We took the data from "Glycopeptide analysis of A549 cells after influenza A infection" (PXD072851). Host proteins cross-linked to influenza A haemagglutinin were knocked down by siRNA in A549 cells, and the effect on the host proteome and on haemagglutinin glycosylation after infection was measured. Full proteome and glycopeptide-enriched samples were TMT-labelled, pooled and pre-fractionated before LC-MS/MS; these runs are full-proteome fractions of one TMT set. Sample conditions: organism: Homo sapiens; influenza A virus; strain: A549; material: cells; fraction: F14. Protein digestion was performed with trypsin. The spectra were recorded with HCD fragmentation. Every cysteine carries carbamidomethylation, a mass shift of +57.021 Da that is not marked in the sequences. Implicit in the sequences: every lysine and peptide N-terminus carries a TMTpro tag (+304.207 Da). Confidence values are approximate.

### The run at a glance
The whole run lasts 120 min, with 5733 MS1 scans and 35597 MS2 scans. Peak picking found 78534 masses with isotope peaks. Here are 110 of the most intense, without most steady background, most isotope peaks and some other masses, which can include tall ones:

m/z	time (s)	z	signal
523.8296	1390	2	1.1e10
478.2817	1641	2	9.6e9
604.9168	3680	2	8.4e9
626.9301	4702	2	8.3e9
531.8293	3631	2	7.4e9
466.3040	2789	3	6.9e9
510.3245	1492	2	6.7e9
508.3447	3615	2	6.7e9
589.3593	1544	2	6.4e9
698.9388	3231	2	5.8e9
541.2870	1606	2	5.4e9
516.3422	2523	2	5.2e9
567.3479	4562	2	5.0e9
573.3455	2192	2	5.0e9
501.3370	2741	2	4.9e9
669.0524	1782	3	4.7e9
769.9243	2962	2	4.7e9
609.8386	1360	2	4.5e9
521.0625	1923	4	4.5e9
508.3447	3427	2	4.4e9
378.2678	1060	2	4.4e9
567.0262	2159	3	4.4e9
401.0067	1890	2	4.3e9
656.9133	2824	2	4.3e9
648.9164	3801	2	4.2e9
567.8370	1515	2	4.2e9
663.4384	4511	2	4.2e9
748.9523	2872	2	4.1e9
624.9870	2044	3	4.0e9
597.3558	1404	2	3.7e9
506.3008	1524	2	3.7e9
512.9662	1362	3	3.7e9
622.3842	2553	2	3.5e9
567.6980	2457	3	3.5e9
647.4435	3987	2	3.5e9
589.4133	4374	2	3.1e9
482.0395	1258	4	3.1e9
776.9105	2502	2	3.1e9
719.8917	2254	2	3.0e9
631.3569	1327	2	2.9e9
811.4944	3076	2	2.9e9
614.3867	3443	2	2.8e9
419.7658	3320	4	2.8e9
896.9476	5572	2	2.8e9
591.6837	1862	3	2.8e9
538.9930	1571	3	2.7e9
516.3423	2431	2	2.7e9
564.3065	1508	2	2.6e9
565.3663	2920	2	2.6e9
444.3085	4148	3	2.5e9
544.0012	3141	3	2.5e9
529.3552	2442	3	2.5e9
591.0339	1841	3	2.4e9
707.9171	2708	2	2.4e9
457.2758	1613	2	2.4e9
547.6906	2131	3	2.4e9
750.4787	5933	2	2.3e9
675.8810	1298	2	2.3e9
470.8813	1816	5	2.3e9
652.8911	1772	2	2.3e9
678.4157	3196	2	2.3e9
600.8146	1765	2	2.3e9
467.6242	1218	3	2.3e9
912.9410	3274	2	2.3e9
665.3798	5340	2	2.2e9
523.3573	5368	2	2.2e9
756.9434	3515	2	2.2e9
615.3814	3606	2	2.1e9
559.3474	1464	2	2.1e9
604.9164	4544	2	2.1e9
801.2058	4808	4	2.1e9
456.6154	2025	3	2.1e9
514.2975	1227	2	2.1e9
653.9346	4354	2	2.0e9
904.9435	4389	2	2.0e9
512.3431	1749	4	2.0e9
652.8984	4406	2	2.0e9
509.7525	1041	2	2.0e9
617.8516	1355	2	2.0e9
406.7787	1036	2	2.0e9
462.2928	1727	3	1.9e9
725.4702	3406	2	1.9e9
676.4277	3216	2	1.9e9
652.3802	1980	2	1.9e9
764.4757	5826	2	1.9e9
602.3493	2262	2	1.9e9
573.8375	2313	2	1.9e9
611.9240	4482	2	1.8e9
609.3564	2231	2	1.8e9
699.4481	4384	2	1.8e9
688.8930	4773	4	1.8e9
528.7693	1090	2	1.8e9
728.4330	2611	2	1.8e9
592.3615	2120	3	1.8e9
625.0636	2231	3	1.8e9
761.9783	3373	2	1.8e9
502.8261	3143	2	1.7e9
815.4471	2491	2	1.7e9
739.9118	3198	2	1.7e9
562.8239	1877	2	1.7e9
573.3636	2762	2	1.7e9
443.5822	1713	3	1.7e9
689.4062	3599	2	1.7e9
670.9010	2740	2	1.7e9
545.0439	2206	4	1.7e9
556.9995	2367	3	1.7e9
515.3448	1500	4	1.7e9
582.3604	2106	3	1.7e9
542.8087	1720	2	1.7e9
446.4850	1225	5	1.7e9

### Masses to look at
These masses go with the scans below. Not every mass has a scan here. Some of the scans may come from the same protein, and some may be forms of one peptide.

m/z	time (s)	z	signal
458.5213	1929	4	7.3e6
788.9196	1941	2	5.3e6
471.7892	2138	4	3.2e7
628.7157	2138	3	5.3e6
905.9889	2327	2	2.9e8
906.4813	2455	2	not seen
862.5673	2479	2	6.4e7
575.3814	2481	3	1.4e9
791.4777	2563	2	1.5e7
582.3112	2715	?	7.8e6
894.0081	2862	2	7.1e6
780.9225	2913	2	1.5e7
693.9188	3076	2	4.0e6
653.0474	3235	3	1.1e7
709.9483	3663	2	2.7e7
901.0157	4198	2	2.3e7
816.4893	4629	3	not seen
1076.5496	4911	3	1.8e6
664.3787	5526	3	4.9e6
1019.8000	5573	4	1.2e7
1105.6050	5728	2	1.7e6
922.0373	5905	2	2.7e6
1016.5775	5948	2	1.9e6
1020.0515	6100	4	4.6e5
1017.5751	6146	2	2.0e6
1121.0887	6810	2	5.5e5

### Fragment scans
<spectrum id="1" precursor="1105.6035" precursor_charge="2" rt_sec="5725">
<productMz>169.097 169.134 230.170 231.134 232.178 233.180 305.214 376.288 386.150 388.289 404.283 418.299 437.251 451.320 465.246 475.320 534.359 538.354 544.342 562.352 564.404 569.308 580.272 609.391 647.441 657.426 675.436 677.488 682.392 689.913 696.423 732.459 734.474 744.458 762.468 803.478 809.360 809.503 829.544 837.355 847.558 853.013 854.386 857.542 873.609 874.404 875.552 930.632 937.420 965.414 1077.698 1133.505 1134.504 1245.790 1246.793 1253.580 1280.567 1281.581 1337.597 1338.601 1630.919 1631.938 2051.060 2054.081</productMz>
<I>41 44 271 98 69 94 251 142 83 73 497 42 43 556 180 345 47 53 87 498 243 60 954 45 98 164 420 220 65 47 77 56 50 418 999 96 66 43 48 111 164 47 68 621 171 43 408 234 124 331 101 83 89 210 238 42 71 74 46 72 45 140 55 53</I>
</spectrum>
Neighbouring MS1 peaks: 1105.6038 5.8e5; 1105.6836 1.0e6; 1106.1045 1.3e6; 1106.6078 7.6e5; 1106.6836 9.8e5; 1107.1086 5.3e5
Peptide: CDPCQPAFGPVLLK [high, 99%]
Identified fragments: intact tag 305.214, internal PCQ 386.150, a1 437.251, y1 451.320, b1 465.246, y2 564.404, internal PAFGPV 569.308, b2 580.272, y3 677.488, a4 809.360, b4 837.355, y5 873.609, y6 930.632, a5 937.420, b5 965.414, y7 1077.698, b7 1133.505, b7+i 1134.504, y9 1245.790, y9+i 1246.793, b8 1280.567, b8+i 1281.581, b9 1337.597, b9+i 1338.601, y12 1630.919

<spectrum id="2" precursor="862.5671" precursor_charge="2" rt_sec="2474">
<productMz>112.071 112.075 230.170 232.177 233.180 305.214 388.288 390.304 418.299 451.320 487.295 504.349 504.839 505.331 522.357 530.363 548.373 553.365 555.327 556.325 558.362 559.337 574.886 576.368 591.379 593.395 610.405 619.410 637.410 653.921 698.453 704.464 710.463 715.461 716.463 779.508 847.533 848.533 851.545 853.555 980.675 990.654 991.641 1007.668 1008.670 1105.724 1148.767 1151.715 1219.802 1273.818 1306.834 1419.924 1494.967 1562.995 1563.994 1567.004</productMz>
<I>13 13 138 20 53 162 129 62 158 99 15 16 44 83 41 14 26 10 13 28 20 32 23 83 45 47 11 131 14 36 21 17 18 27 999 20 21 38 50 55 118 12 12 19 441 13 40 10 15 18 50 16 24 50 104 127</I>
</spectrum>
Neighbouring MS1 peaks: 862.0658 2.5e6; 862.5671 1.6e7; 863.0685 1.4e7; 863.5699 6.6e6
Peptide: LSAKPPAK [high, 99%]
Identified fragments: intact tag 305.214, a1 390.304, b1 418.299, y1 451.320, y2-H2O 504.349, b4(2+) 504.839, b2 505.331, y2 522.357, internal KP 530.363, a3 548.373, b5(2+) 553.365, b3-H2O 558.362, y5(2+) 574.886, b3 576.368, internal SAK 591.379, y6(2+) 610.405, y3 619.410, b7(2+) 637.410, y7(2+) 653.921, y4-H2O 698.453, y4 716.463, parent-H2O(2+) 853.555, a4 980.675, b4-H2O 990.654, b4-NH3 991.641, b4 1008.670, b5 1105.724, y5 1148.767, y6 1219.802, b7 1273.818, y7 1306.834

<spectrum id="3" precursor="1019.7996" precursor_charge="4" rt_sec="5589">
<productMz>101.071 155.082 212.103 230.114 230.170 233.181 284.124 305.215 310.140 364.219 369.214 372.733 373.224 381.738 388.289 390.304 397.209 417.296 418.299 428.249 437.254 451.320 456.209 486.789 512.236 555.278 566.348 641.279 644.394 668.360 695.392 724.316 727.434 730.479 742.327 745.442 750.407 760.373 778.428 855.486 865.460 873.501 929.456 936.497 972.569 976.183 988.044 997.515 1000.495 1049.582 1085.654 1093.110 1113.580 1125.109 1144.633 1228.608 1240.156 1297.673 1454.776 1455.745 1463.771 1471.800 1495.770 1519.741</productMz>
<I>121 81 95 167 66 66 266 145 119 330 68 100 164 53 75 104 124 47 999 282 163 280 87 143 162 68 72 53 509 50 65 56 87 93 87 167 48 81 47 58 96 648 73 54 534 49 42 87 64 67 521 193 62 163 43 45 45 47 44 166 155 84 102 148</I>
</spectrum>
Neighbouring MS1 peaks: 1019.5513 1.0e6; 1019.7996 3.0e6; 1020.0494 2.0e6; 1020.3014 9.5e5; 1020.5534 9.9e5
Peptide: LPETQVLPGEIDETPLSKPGHDLASM(+15.99)EDK via the M+1 peak [high, 99%]
Identified fragments: immonium Q 101.071, internal PG 155.082, internal TQ-H2O 212.103, internal TQ 230.114, internal PGE 284.124, intact tag 305.215, a1 390.304, internal LPGE 397.209, b1 418.299, y1 451.320, internal PETQ 456.209, internal PGEID 512.236, internal PETQV 555.278, y2 566.348, internal PGEIDE 641.279, b3 644.394, internal PETQVL 668.360, y3 695.392, b4-H2O 727.434, internal PLSK 730.479, b4 745.442, y15(3+) 750.407, y11(2+) 760.373, y4-CH4SO 778.428, b5-H2O 855.486, y5-CH4SO 865.460, b5 873.501, y5 929.456, y6-CH4SO 936.497, b6 972.569, y22(3+) 997.515, y6 1000.495, b24(3+) 1049.582, b7 1085.654, y15-CH4SO(2+) 1093.110, y7 1113.580, y15(2+) 1125.109, y8 1228.608, y17(2+) 1240.156, y18(2+) 1297.673, y11-CH4SO 1455.745, y22-CH4SO(2+) 1463.771, y22(2+) 1495.770, y11 1519.741

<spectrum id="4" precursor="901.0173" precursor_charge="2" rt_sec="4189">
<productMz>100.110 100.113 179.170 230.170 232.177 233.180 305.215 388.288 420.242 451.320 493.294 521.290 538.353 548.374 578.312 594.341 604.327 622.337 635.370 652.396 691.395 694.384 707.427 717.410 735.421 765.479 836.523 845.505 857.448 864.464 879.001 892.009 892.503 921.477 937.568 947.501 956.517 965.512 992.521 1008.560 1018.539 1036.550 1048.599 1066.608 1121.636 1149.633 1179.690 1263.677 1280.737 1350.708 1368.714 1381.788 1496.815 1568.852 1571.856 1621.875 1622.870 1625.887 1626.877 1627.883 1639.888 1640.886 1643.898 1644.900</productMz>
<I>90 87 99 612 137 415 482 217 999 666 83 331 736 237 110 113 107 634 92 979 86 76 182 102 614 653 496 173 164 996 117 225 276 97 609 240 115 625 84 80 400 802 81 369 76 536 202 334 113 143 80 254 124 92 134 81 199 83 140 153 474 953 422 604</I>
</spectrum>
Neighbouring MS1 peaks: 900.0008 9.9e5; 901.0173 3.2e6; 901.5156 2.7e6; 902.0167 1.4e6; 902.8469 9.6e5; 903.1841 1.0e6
Peptide: DTTLETALNSK [high, 99%]
Identified fragments: intact tag 305.215, b1 420.242, y1 451.320, a2 493.294, b2 521.290, y2 538.353, a3 594.341, b3-H2O 604.327, b3 622.337, y3-NH3 635.370, y3 652.396, y10(2+) 691.395, a4 707.427, b4-H2O 717.410, b4 735.421, y4 765.479, y5 836.523, b5 864.464, parent-H2O(2+) 892.009, parent-NH3(2+) 892.503, y6 937.568, b6-H2O 947.501, b6 965.512, a7 1008.560, b7-H2O 1018.539, b7 1036.550, y7-H2O 1048.599, y7 1066.608, a8 1121.636, b8 1149.633, y8 1179.690, b9 1263.677, y9 1280.737, b10 1350.708, y10 1381.788
Probable co-eluting peptide: AGNFYVPAEPK/2 at m/z 901.01, with y2 548.374, b4 694.384, y5 845.505, b5 857.448, b6 956.517

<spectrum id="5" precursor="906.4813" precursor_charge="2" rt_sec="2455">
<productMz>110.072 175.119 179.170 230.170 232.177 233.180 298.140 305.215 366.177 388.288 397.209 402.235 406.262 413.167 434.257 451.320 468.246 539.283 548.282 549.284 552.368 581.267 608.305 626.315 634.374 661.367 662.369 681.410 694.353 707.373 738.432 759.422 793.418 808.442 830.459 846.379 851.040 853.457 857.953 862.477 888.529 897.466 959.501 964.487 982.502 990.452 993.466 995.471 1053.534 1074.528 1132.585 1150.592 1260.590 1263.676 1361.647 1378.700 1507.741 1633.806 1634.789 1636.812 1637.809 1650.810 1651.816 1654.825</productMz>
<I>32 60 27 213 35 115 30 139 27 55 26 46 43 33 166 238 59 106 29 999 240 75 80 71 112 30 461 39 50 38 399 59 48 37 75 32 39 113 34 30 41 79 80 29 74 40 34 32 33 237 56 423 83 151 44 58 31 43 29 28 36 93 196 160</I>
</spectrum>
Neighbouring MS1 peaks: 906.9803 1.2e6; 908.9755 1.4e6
Peptide: EDLPAEN(+0.98)GETK [high, 99%]
Identified fragments: internal PAE 298.140, intact tag 305.215, internal DLPA 397.209, a1 406.262, internal PAEN(+0.98) 413.167, b1 434.257, y1 451.320, b2 549.284, y2 552.368, a3 634.374, b3 662.369, y3 681.410, y4 738.432, b4 759.422, b5 830.459, y5 853.457, b6 959.501, y6-H2O 964.487, y6 982.502, y7 1053.534, b7 1074.528, y8-H2O 1132.585, y8 1150.592, b9 1260.590, y9 1263.676, b10 1361.647, y10 1378.700

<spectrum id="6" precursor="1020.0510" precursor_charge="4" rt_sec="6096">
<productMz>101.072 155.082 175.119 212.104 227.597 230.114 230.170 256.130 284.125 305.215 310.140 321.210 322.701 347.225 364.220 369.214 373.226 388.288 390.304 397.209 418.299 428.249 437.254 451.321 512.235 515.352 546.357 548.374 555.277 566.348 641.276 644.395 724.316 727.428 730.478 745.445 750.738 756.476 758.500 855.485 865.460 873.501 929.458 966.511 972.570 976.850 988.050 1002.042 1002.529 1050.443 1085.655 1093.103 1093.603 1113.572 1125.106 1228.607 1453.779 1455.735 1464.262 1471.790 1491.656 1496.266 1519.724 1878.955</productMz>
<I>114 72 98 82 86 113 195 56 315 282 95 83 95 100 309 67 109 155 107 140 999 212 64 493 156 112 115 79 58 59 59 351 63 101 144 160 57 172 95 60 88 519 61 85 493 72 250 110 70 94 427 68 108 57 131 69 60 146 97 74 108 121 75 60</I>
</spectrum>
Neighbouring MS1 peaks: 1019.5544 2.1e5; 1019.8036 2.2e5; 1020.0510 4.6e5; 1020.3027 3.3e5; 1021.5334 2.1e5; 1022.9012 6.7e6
Peptide: LPETQVLPGEIDETPLSKPGHDLASM(+15.99)EDK via the M+2 peak [high, 99%]
Identified fragments: immonium Q 101.072, internal PG 155.082, internal TQ-H2O 212.104, internal TQ 230.114, internal PGE 284.125, intact tag 305.215, a1 390.304, internal LPGE 397.209, b1 418.299, y1 451.321, internal PGEID 512.235, b2 515.352, internal PETQV 555.277, y2 566.348, internal PGEIDE 641.276, b3 644.395, b4-H2O 727.428, internal PLSK 730.478, b4 745.445, b5-H2O 855.485, y5-CH4SO 865.460, b5 873.501, y5 929.458, b6 972.570, b7 1085.655, y15-CH4SO(2+) 1093.103, y15-CH4SO(2+)+i 1093.603, y7 1113.572, y15(2+) 1125.106, y8 1228.607, y11-CH4SO 1455.735

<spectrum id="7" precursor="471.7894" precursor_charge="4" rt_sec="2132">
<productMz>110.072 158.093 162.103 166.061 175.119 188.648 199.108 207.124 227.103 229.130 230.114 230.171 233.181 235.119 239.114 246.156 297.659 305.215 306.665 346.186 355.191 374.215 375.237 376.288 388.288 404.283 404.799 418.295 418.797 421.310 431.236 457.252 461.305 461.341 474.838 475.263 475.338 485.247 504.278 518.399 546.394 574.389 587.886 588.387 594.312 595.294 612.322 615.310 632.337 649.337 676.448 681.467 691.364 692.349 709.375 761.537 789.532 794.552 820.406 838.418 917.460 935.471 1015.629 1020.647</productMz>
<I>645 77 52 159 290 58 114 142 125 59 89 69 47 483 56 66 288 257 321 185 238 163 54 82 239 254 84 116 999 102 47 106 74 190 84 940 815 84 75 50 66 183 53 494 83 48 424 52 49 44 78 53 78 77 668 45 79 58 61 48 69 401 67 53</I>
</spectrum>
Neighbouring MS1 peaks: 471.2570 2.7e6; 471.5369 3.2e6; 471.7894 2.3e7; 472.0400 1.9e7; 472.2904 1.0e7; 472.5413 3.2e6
Peptide: VKIPEPHTQAR [high, 99%]
Identified fragments: immonium H 110.072, y1-NH3 158.093, y1 175.119, internal PE-CO 199.108, internal PH-CO 207.124, internal PE 227.103, y2-NH3 229.130, internal TQ 230.114, internal PH 235.119, internal HT 239.114, y2 246.156, y5-H2O(2+) 297.659, intact tag 305.215, y5(2+) 306.665, y6-H2O(2+) 346.186, y6(2+) 355.191, y3 374.215, a1 376.288, b1 404.283, b2(2+) 418.797, y4-H2O 457.252, y4 475.263, b3(2+) 475.338, internal KI-CO 518.399, internal KI 546.394, b5(2+) 588.387, y5-H2O 594.312, y5-NH3 595.294, y5 612.322, y6-H2O 691.364, y6-NH3 692.349, y6 709.375, y7-H2O 820.406, y7 838.418, y8-H2O 917.460, y8 935.471

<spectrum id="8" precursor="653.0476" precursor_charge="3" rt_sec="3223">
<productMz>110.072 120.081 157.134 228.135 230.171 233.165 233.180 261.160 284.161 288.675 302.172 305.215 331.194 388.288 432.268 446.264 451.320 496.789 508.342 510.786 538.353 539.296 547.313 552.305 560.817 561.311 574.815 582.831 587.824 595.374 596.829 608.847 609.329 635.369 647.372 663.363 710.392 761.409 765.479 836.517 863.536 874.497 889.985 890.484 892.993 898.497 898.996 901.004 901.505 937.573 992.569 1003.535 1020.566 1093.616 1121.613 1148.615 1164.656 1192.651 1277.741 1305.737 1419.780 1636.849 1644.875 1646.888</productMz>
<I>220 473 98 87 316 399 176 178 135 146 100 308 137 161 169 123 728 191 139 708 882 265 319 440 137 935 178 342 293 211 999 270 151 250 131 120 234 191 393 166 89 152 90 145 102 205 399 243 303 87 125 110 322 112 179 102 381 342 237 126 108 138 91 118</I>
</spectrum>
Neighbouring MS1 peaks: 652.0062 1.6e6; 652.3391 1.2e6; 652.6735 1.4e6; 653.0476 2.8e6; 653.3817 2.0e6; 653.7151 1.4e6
Compared with scan 4, the neutral mass is about 156.10 Da heavier. Recurring here: that scan's y1, y2, y4, y5 and y6. Moved by the same mass: that scan's b5 to 1020.566 (b6 here), b6 to 1121.613 (b7 here), b7 to 1192.651 (b8 here), b8 to 1305.737 (b9 here), b9 to 1419.780 (b10 here).
Peptide: RDTTLETALNSK [high, 99%]
Identified fragments: internal LN 228.135, b2(2+) 288.675, intact tag 305.215, b5(2+) 446.264, y1 451.320, b6(2+) 510.786, y2 538.353, b7-H2O(2+) 552.305, b7(2+) 561.311, b8-H2O(2+) 587.824, b8(2+) 596.829, y3-NH3 635.369, parent-NH3(3+) 647.372, b10(2+) 710.392, b4-NH3 761.409, y4 765.479, y5 836.517, b5-NH3 874.497, y6 937.573, a6 992.569, b6-NH3 1003.535, b6 1020.566, a7 1093.616, b7 1121.613, a8 1164.656, b8 1192.651, a9 1277.741, b9 1305.737, b10 1419.780

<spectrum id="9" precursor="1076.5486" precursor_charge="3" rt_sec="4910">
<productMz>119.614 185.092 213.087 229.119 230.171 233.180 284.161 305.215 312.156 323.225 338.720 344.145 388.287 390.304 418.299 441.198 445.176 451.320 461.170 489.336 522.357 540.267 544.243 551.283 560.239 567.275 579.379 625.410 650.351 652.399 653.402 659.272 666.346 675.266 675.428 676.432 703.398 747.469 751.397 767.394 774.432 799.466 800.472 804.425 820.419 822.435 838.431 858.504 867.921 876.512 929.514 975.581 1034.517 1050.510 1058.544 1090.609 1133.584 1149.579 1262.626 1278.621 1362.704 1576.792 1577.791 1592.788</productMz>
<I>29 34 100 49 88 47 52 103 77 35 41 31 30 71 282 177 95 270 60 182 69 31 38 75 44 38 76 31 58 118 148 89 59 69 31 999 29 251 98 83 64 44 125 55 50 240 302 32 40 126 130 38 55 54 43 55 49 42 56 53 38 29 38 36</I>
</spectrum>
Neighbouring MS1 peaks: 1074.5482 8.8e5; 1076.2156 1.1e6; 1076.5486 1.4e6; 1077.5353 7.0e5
Peptide: MDVTAPDVEVSQPSM(+15.99)EVDVEAPGAK via the M+2 peak [medium, 75%]; alternatively M(+15.99)DVTAPDVEVSQPSMEVDVEAPGAK via the M+2 peak [very low, 20%]
The fragments leave the site open.
Identified fragments (first sequence): internal PS 185.092, internal PD 213.087, internal VE 229.119, intact tag 305.215, internal PDV 312.156, y4(2+) 338.720, internal DVE 344.145, internal PDVE 441.198, y1 451.320, internal PSM(+15.99)E 461.170, y2 522.357, internal PDVEV 540.267, b2 551.283, internal PSM(+15.99)EV 560.239, y3 579.379, b3 650.351, internal PSM(+15.99)EVD 675.266, y4 676.432, y5 747.469, b4 751.397, b5-H2O 804.425, b5 822.435, y6-H2O 858.504, y6 876.512, y7 975.581, b7 1034.517, y8 1090.609, b8 1133.584, b9 1262.626, b12 1576.792, b12+i 1577.791

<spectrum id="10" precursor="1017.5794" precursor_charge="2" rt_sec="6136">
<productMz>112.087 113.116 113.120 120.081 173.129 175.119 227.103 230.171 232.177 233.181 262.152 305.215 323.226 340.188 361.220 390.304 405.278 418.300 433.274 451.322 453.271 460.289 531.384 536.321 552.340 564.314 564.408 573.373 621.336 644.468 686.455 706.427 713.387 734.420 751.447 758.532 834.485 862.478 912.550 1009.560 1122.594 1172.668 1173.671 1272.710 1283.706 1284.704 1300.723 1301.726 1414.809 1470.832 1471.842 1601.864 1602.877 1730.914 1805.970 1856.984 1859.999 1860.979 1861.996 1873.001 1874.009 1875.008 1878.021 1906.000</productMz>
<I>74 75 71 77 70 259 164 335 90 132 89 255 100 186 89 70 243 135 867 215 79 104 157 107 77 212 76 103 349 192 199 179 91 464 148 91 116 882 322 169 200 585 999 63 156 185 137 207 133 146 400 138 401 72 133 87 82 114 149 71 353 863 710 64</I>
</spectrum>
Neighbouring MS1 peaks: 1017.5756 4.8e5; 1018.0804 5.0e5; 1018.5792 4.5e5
Peptide: QMGLQPYPEILVVSR [fairly high, 90%]
Identified fragments: immonium R-NH3 112.087, y1 175.119, internal PE 227.103, y2 262.152, intact tag 305.215, internal PEI 340.188, y3 361.220, a1 405.278, b1 433.274, internal PEIL 453.271, y4 460.289, a2 536.321, internal PEILV 552.340, b2 564.314, y5 573.373, b3 621.336, y6 686.455, a4 706.427, internal PYPEIL 713.387, b4 734.420, a5 834.485, b5 862.478, y8 912.550, b7 1122.594, y10 1172.668, y11-NH3 1283.706, y11-NH3+i 1284.704, y11 1300.723, y11+i 1301.726, y13 1470.832, y14 1601.864

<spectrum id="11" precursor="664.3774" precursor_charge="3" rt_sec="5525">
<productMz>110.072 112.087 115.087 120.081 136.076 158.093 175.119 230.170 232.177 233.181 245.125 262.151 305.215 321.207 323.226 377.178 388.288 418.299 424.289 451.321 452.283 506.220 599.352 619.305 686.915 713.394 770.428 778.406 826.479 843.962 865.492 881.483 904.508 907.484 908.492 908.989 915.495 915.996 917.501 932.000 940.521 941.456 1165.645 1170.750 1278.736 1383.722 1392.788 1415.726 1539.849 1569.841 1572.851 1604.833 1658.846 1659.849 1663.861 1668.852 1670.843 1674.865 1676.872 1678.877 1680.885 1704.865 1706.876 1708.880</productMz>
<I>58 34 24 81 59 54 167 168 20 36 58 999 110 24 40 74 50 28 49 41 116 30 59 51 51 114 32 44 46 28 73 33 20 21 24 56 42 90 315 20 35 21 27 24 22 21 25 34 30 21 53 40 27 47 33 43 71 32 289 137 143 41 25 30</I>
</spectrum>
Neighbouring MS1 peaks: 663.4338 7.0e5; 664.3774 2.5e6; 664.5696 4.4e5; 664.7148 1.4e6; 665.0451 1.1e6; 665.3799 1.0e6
Peptide: FFNLNKLEDSR [high, 99%]
Identified fragments: immonium R-NH3 112.087, immonium F 120.081, y1-NH3 158.093, y1 175.119, y2-NH3 245.125, y2 262.151, intact tag 305.215, y3 377.178, a1 424.289, b1 452.283, y4 506.220, b2 599.352, y5 619.305, b6(2+) 686.915, b3 713.394, y10(2+) 770.428, b4 826.479, b9(2+) 865.492, b5 940.521, y7 1165.645, y8 1278.736, y9 1392.788, y10 1539.849

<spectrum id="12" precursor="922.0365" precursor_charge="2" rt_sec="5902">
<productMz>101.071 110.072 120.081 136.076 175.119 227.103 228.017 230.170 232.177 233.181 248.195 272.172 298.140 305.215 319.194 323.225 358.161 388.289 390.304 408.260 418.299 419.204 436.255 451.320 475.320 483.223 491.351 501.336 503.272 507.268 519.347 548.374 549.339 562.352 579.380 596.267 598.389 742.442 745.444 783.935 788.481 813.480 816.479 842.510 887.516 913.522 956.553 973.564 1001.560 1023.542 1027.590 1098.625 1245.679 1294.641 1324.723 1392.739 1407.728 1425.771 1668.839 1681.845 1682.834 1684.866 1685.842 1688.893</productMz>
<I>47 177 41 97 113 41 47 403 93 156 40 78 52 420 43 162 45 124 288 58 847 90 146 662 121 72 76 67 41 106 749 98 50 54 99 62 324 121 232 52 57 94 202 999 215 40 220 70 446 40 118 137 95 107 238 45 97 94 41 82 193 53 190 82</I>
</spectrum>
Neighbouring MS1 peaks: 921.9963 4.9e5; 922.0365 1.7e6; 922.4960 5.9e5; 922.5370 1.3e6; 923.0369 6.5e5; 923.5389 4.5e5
Peptide: LTPEAANPFFK [high, 99%]
Identified fragments: immonium F 120.081, internal PE 227.103, internal PEA 298.140, intact tag 305.215, a1 390.304, b1 418.299, y1 451.320, internal PEAAN 483.223, a2 491.351, b2-H2O 501.336, b2 519.347, y2 598.389, b4 745.444, a5 788.481, b5 816.479, y4 842.510, b6 887.516, parent-NH3(2+) 913.522, y5 956.553, a7 973.564, b7 1001.560, y6 1027.590, b9 1245.679, y9 1324.723, b10 1392.739, y10 1425.771

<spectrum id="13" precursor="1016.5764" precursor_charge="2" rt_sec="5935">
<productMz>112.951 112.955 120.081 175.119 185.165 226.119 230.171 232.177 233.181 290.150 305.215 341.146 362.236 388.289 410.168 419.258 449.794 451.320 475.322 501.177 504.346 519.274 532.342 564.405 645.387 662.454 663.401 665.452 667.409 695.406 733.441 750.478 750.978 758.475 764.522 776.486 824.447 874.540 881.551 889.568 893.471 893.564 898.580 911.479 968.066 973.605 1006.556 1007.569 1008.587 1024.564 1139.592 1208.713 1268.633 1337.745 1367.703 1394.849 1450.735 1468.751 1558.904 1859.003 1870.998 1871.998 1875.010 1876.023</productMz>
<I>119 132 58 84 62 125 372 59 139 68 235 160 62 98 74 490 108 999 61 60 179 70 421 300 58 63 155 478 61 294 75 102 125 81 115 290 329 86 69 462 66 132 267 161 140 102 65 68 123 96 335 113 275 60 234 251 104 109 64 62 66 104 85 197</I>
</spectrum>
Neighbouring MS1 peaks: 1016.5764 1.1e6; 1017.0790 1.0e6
Peptide: NIYESLDEVTIK [high, 99%]
Identified fragments: intact tag 305.215, b1 419.258, y1 451.320, a2 504.346, b2 532.342, y2 564.405, y3 665.452, a3 667.409, b3 695.406, y4 764.522, b4 824.447, b5-H2O 893.471, y5 893.564, b5 911.479, b6-H2O 1006.556, parent-H2O(2+) 1007.569, y6 1008.587, b6 1024.564, b7 1139.592, y8 1208.713, b8 1268.633, y9 1337.745, b9 1367.703, b10-H2O 1450.735, b10 1468.751

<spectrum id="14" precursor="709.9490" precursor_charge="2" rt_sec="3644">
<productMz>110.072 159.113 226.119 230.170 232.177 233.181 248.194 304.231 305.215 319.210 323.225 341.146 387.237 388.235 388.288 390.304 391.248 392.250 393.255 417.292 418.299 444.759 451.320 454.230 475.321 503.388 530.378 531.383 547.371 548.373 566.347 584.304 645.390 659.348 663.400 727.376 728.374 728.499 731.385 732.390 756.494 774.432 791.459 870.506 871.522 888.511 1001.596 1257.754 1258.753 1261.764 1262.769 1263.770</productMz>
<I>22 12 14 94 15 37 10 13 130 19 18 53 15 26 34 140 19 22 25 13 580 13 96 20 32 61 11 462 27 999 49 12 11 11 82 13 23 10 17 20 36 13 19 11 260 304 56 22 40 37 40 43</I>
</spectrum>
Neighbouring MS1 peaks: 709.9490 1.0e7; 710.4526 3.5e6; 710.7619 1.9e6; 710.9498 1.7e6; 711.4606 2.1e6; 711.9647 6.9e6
Peptide: LLPQDPK [high, 99%]
Identified fragments: internal PQ 226.119, intact tag 305.215, internal PQD 341.146, a1 390.304, b1 418.299, y5(2+) 444.759, y1 451.320, internal LPQD 454.230, a2 503.388, b2 531.383, y2 548.373, y3-H2O 645.390, y3 663.400, a4 728.499, b4 756.494, y4-NH3 774.432, y4 791.459, y5-H2O 870.506, b5 871.522, y5 888.511, y6 1001.596

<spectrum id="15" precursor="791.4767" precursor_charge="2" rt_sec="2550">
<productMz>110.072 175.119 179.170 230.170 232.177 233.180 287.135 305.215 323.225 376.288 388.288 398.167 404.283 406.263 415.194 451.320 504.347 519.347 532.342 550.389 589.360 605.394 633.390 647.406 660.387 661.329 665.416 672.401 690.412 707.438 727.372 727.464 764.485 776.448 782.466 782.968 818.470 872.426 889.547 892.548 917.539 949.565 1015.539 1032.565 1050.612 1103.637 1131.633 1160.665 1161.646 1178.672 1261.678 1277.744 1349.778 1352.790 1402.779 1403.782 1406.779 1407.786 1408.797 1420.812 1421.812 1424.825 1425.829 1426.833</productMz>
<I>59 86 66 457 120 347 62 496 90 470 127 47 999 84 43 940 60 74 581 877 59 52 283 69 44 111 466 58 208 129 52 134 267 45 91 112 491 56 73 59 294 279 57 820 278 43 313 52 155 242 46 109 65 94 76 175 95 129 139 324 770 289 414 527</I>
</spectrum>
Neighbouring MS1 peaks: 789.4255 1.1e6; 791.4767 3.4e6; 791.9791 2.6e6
Peptide: VQTGQVDVK [high, 99%]
Identified fragments: internal QTG 287.135, intact tag 305.215, a1 376.288, b1 404.283, internal QTGQ 415.194, y1 451.320, a2 504.347, b2 532.342, y2 550.389, a3 605.394, b3 633.390, y3-H2O 647.406, y3 665.416, b4-H2O 672.401, b4 690.412, y4 764.485, parent-H2O(2+) 782.466, parent-NH3(2+) 782.968, b5 818.470, a6 889.547, y5 892.548, b6 917.539, y6 949.565, b7-NH3 1015.539, b7 1032.565, y7 1050.612, a8 1103.637, b8 1131.633, y8-H2O 1160.665, y8-NH3 1161.646, y8 1178.672

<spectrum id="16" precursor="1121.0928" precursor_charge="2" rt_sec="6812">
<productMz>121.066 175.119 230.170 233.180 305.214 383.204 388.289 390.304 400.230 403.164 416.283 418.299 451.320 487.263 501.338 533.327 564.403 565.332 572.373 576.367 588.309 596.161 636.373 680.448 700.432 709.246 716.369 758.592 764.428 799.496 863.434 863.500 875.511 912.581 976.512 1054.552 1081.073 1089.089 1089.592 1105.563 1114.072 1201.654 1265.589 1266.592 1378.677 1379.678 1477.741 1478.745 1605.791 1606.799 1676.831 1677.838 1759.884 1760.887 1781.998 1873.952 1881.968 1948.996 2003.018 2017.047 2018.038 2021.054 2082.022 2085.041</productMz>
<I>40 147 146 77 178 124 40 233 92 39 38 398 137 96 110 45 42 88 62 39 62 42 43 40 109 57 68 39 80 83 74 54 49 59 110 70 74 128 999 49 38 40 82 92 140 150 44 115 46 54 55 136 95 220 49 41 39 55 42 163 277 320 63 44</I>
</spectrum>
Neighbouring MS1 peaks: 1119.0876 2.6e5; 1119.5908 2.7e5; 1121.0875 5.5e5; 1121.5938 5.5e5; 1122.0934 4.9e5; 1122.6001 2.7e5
Peptide: LM(+15.99)AQVLCELFQTSPQR [high, 99%]
Identified fragments: y1 175.119, intact tag 305.214, y3-NH3 383.204, a1 390.304, y3 400.230, internal LCE 403.164, b1 418.299, y4 487.263, b2-CH4SO 501.338, b2 565.332, b3-CH4SO 572.373, y5 588.309, b3 636.373, b4-CH4SO 700.432, y6 716.369, b4 764.428, b5-CH4SO 799.496, y7 863.434, b5 863.500, b6-CH4SO 912.581, y8 976.512, parent-CH4SO(2+) 1089.089, y9 1105.563, b8-CH4SO 1201.654, y10 1265.589, y10+i 1266.592, y11 1378.677, y11+i 1379.678, y12 1477.741, y13 1605.791, y13+i 1606.799, y14 1676.831, y15-CH4SO 1759.884

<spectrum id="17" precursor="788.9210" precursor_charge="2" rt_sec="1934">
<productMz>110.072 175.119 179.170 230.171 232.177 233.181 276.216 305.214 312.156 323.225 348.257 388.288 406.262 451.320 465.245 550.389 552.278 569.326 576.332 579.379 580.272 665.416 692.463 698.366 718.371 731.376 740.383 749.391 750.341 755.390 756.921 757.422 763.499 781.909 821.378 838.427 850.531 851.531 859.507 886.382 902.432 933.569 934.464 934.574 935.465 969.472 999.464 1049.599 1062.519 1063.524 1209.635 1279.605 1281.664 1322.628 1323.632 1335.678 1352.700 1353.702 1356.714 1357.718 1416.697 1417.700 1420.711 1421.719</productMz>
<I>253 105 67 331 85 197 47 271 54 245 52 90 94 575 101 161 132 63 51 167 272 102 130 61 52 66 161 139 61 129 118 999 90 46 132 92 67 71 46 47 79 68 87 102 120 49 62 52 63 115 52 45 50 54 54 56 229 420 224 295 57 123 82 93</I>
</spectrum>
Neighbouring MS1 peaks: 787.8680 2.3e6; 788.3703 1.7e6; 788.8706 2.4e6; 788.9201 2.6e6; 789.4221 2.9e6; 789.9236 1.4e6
Peptide: CDM(+15.99)SALQK [high, 99%]
Identified fragments: intact tag 305.214, y1 451.320, b1 465.245, a2 552.278, y2 579.379, b2 580.272, y3 692.463, b4-CH4SO 750.341, parent-CH4SO(2+) 756.921, y4 763.499, b5-CH4SO 821.378, y5 850.531, y5+i 851.531, y6-CH4SO 933.569, b6-CH4SO 934.464, b7-CH4SO 1062.519

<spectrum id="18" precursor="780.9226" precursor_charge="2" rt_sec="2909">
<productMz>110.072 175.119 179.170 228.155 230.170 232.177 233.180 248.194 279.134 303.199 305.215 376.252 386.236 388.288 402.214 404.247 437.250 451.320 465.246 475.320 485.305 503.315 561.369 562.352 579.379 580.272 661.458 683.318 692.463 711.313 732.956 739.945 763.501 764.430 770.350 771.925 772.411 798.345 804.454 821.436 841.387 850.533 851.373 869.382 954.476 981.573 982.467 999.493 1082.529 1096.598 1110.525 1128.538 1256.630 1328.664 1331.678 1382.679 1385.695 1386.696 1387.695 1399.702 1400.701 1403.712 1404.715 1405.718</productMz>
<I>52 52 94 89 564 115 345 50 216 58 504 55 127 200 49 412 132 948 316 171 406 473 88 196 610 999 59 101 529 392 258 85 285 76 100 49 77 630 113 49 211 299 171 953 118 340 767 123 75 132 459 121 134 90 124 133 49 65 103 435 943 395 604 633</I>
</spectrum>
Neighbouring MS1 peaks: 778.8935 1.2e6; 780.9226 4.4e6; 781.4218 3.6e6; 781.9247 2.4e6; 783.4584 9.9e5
Relative to scan 17, this peptide measures about 16.00 Da lighter. Recurring here: scan 17's b1, b2, y1, y2, y3, y4 and y5.
Peptide: CDMSALQK [high, 99%]
Identified fragments: intact tag 305.215, a1 437.250, y1 451.320, b1 465.246, y2-H2O 561.369, y2-NH3 562.352, y2 579.379, b2 580.272, a3 683.318, y3 692.463, b3 711.313, y4 763.501, a4 770.350, parent-NH3(2+) 772.411, b4 798.345, a5 841.387, y5 850.533, b5-H2O 851.373, b5 869.382, a6 954.476, y6 981.573, b6 982.467, a7 1082.529, y7 1096.598, b7 1110.525

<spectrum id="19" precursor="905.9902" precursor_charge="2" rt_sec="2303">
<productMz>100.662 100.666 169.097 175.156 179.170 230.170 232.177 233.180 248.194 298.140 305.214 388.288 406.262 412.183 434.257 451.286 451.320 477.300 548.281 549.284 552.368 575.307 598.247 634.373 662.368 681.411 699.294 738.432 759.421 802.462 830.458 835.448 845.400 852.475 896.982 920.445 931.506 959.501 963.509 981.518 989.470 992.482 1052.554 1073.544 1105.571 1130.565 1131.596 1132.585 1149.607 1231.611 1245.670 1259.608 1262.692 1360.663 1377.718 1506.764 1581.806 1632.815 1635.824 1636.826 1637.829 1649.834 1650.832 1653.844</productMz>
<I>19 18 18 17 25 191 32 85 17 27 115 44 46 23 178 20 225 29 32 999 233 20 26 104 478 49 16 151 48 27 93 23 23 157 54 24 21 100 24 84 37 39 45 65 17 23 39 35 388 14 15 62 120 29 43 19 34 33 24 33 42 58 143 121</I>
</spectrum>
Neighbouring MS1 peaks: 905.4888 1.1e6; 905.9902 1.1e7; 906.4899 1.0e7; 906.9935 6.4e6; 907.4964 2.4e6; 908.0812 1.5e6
Against scan 5, this peptide measures about 0.98 Da lighter. Shared peaks include that scan's b3, b4, b5, b6, y1, y2, y3 and y4. Moved by the same mass: that scan's b7 to 1073.544, b9 to 1259.608, b10 to 1360.663, y5 to 852.475, y6 to 981.518.
Peptide: EDLPAENGETK [high, 99%]
Identified fragments: internal PA 169.097, internal PAE 298.140, intact tag 305.214, a1 406.262, internal PAEN 412.183, b1 434.257, y1 451.320, b2 549.284, y2 552.368, y8(2+) 575.307, internal PAENGE 598.247, a3 634.373, b3 662.368, y3 681.411, y4 738.432, b4 759.421, a5 802.462, b5 830.458, y5-NH3 835.448, y5 852.475, parent-H2O(2+) 896.982, a6 931.506, b6 959.501, y6-H2O 963.509, y6 981.518, y7 1052.554, b7 1073.544, b8 1130.565, y8-H2O 1131.596, y8-NH3 1132.585, y8 1149.607, a9 1231.611, y9-NH3 1245.670, b9 1259.608, y9 1262.692, b10 1360.663, y10 1377.718

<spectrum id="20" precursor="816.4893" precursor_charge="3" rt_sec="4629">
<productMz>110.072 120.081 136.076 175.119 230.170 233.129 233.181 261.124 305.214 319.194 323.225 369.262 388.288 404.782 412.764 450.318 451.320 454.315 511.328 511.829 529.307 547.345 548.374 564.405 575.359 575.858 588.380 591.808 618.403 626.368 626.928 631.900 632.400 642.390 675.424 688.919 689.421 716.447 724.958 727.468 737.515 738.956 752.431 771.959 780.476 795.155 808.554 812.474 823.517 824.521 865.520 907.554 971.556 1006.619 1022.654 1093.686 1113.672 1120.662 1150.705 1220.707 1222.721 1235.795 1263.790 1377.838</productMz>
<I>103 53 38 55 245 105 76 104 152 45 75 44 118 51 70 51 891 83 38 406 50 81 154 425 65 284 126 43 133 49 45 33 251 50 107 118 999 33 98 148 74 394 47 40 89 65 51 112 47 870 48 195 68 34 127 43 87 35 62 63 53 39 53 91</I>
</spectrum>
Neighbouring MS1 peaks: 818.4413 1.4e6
Peptide: KAVDAGLNVM(+15.99)PYIK [high, 99%]
Identified fragments: immonium Y 136.076, internal PY-CO 233.129, internal PY 261.124, intact tag 305.214, b1(2+) 369.262, b2(2+) 404.782, y4(2+) 412.764, y1 451.320, b3(2+) 454.315, b4(2+) 511.829, b5(2+) 547.345, y2 564.405, b6(2+) 575.858, b7(2+) 632.400, b8(2+) 689.421, y3 727.468, b1 737.515, b9(2+) 738.956, parent-CH4SO(3+) 795.155, b2 808.554, b10(2+) 812.474, y4 824.521, y5-CH4SO 907.554, y5 971.556, b4 1022.654, b5 1093.686, y7-CH4SO 1120.662, b6 1150.705, a7 1235.795, b7 1263.790, b8 1377.838

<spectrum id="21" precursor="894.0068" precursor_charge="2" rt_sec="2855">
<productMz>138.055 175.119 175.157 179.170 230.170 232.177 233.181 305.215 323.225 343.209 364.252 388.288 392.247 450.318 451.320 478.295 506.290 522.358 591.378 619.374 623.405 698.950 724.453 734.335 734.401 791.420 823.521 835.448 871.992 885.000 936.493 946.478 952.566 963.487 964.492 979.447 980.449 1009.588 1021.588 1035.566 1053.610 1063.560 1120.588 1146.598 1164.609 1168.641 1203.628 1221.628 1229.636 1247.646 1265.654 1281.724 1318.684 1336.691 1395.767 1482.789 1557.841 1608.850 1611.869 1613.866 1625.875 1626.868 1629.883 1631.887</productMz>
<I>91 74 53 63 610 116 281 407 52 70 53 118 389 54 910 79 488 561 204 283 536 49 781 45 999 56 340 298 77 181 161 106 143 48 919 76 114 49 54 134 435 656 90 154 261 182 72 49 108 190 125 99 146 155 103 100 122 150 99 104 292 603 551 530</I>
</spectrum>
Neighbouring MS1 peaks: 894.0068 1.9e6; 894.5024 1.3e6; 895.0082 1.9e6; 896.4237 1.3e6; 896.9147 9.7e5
Peptide: SNLDTEVTTAK [high, 99%]
Identified fragments: intact tag 305.215, a1 364.252, b1 392.247, y1 451.320, a2 478.295, b2 506.290, y2 522.358, a3 591.378, b3 619.374, y3 623.405, y4 724.453, b4 734.401, y5 823.521, b5 835.448, parent-H2O(2+) 885.000, a6 936.493, b6-H2O 946.478, y6 952.566, b6 964.492, a7 1035.566, y7 1053.610, b7 1063.560, b8-H2O 1146.598, b8 1164.609, y8 1168.641, b9-H2O 1247.646, b9 1265.654, y9 1281.724, b10-H2O 1318.684, b10 1336.691, y10 1395.767

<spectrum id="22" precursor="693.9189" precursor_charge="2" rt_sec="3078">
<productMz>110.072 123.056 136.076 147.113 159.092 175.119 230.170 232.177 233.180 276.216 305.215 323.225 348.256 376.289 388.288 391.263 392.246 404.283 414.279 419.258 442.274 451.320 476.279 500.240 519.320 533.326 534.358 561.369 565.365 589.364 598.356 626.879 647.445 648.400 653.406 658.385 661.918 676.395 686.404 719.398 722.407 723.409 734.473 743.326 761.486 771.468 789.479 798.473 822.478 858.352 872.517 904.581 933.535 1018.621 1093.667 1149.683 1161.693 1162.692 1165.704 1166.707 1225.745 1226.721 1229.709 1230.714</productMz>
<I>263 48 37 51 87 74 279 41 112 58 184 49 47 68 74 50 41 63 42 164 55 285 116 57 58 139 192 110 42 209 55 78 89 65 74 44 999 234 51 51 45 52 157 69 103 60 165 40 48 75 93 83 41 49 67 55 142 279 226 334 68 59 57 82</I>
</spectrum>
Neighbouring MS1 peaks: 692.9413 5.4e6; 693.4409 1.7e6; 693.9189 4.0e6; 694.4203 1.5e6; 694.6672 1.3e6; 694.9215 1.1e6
Peptide: NGLSLM(+15.99)K [high, 99%]
Identified fragments: intact tag 305.215, a1 391.263, b1 419.258, y1 451.320, b2 476.279, y2-CH4SO 534.358, a3 561.369, b3 589.364, y2 598.356, y3-CH4SO 647.445, a4 648.400, b4-H2O 658.385, parent-CH4SO(2+) 661.918, b4 676.395, y4-CH4SO 734.473, a5 761.486, b5-H2O 771.468, b5 789.479, y4 798.473, b6-CH4SO 872.517, y6-CH4SO 904.581

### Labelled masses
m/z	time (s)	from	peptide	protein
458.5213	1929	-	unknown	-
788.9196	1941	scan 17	CDM(+15.99)SALQK	SMARCA2
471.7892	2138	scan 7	VKIPEPHTQAR	AHNAK2
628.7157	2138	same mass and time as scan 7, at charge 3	VKIPEPHTQAR	AHNAK2
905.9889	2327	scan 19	EDLPAENGETK	HMGN1
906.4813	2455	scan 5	EDLPAEN(+0.98)GETK	HMGN1
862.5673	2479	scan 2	LSAKPPAK	HMGN1
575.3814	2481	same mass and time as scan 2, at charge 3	LSAKPPAK	HMGN1
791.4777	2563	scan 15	VQTGQVDVK	AHNAK2
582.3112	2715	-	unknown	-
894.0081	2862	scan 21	SNLDTEVTTAK	BIRC6
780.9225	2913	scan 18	CDMSALQK	SMARCA2
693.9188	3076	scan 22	NGLSLM(+15.99)K	USP34
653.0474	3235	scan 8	RDTTLETALNSK	SMARCA2
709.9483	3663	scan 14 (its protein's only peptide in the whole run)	LLPQDPK	GSTZ1 (rests on one peptide)
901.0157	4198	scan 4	DTTLETALNSK	SMARCA2
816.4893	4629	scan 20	KAVDAGLNVM(+15.99)PYIK	ACO1
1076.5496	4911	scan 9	MDVTAPDVEVSQPSM(+15.99)EVDVEAPGAK via the M+2 peak (site uncertain)	AHNAK2
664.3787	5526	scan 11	FFNLNKLEDSR	ACO1
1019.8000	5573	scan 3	LPETQVLPGEIDETPLSKPGHDLASM(+15.99)EDK via the M+1 peak	AHNAK2
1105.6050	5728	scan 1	CDPCQPAFGPVLLK	BIRC6
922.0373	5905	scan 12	LTPEAANPFFK	USP34
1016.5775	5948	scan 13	NIYESLDEVTIK	USP34
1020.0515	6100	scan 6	LPETQVLPGEIDETPLSKPGHDLASM(+15.99)EDK via the M+2 peak	AHNAK2
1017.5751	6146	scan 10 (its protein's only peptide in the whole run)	QMGLQPYPEILVVSR	RIPK2 (rests on one peptide)
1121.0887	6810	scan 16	LM(+15.99)AQVLCELFQTSPQR	BIRC6

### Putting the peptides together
- Scans 1, 16 and 21: 3 peptides of Dual E2 ubiquitin-conjugating enzyme/E3 ubiquitin-protein ligase BIRC6 (BIRC6, Q9NR09). These scans cover residues 1417-1430, 2301-2311 and 3780-3795 of its 4857 residues.
- Scans 2, 5 and 19: 2 peptides of Non-histone chromosomal protein HMG-14 (HMGN1, P05114). These scans cover residues 24-31 and 72-82 of its 100 residues.
- Scans 3, 6, 7, 9 and 15: 4 peptides of Protein AHNAK2 (AHNAK2, Q8IVF2). These scans cover residues 2047-2055, 3260-3284, 5315-5343 and 5523-5533 of its 5795 residues.
- Scans 4, 8, 17 and 18: 3 peptides of SWI/SNF-related matrix-associated actin-dependent regulator of chromatin subfamily A member 2 (SMARCA2, P51531). These scans cover residues 402-413 and 968-975 of its 1590 residues.
- Scans 11 and 20: 2 peptides of Cytoplasmic aconitate hydratase (ACO1, P21399). These scans cover residues 21-31 and 455-468 of its 889 residues.
- Scans 12, 13 and 22: 3 peptides of Ubiquitin carboxyl-terminal hydrolase 34 (USP34, Q70CQ2). These scans cover residues 220-226, 2040-2051 and 2595-2605 of its 3546 residues.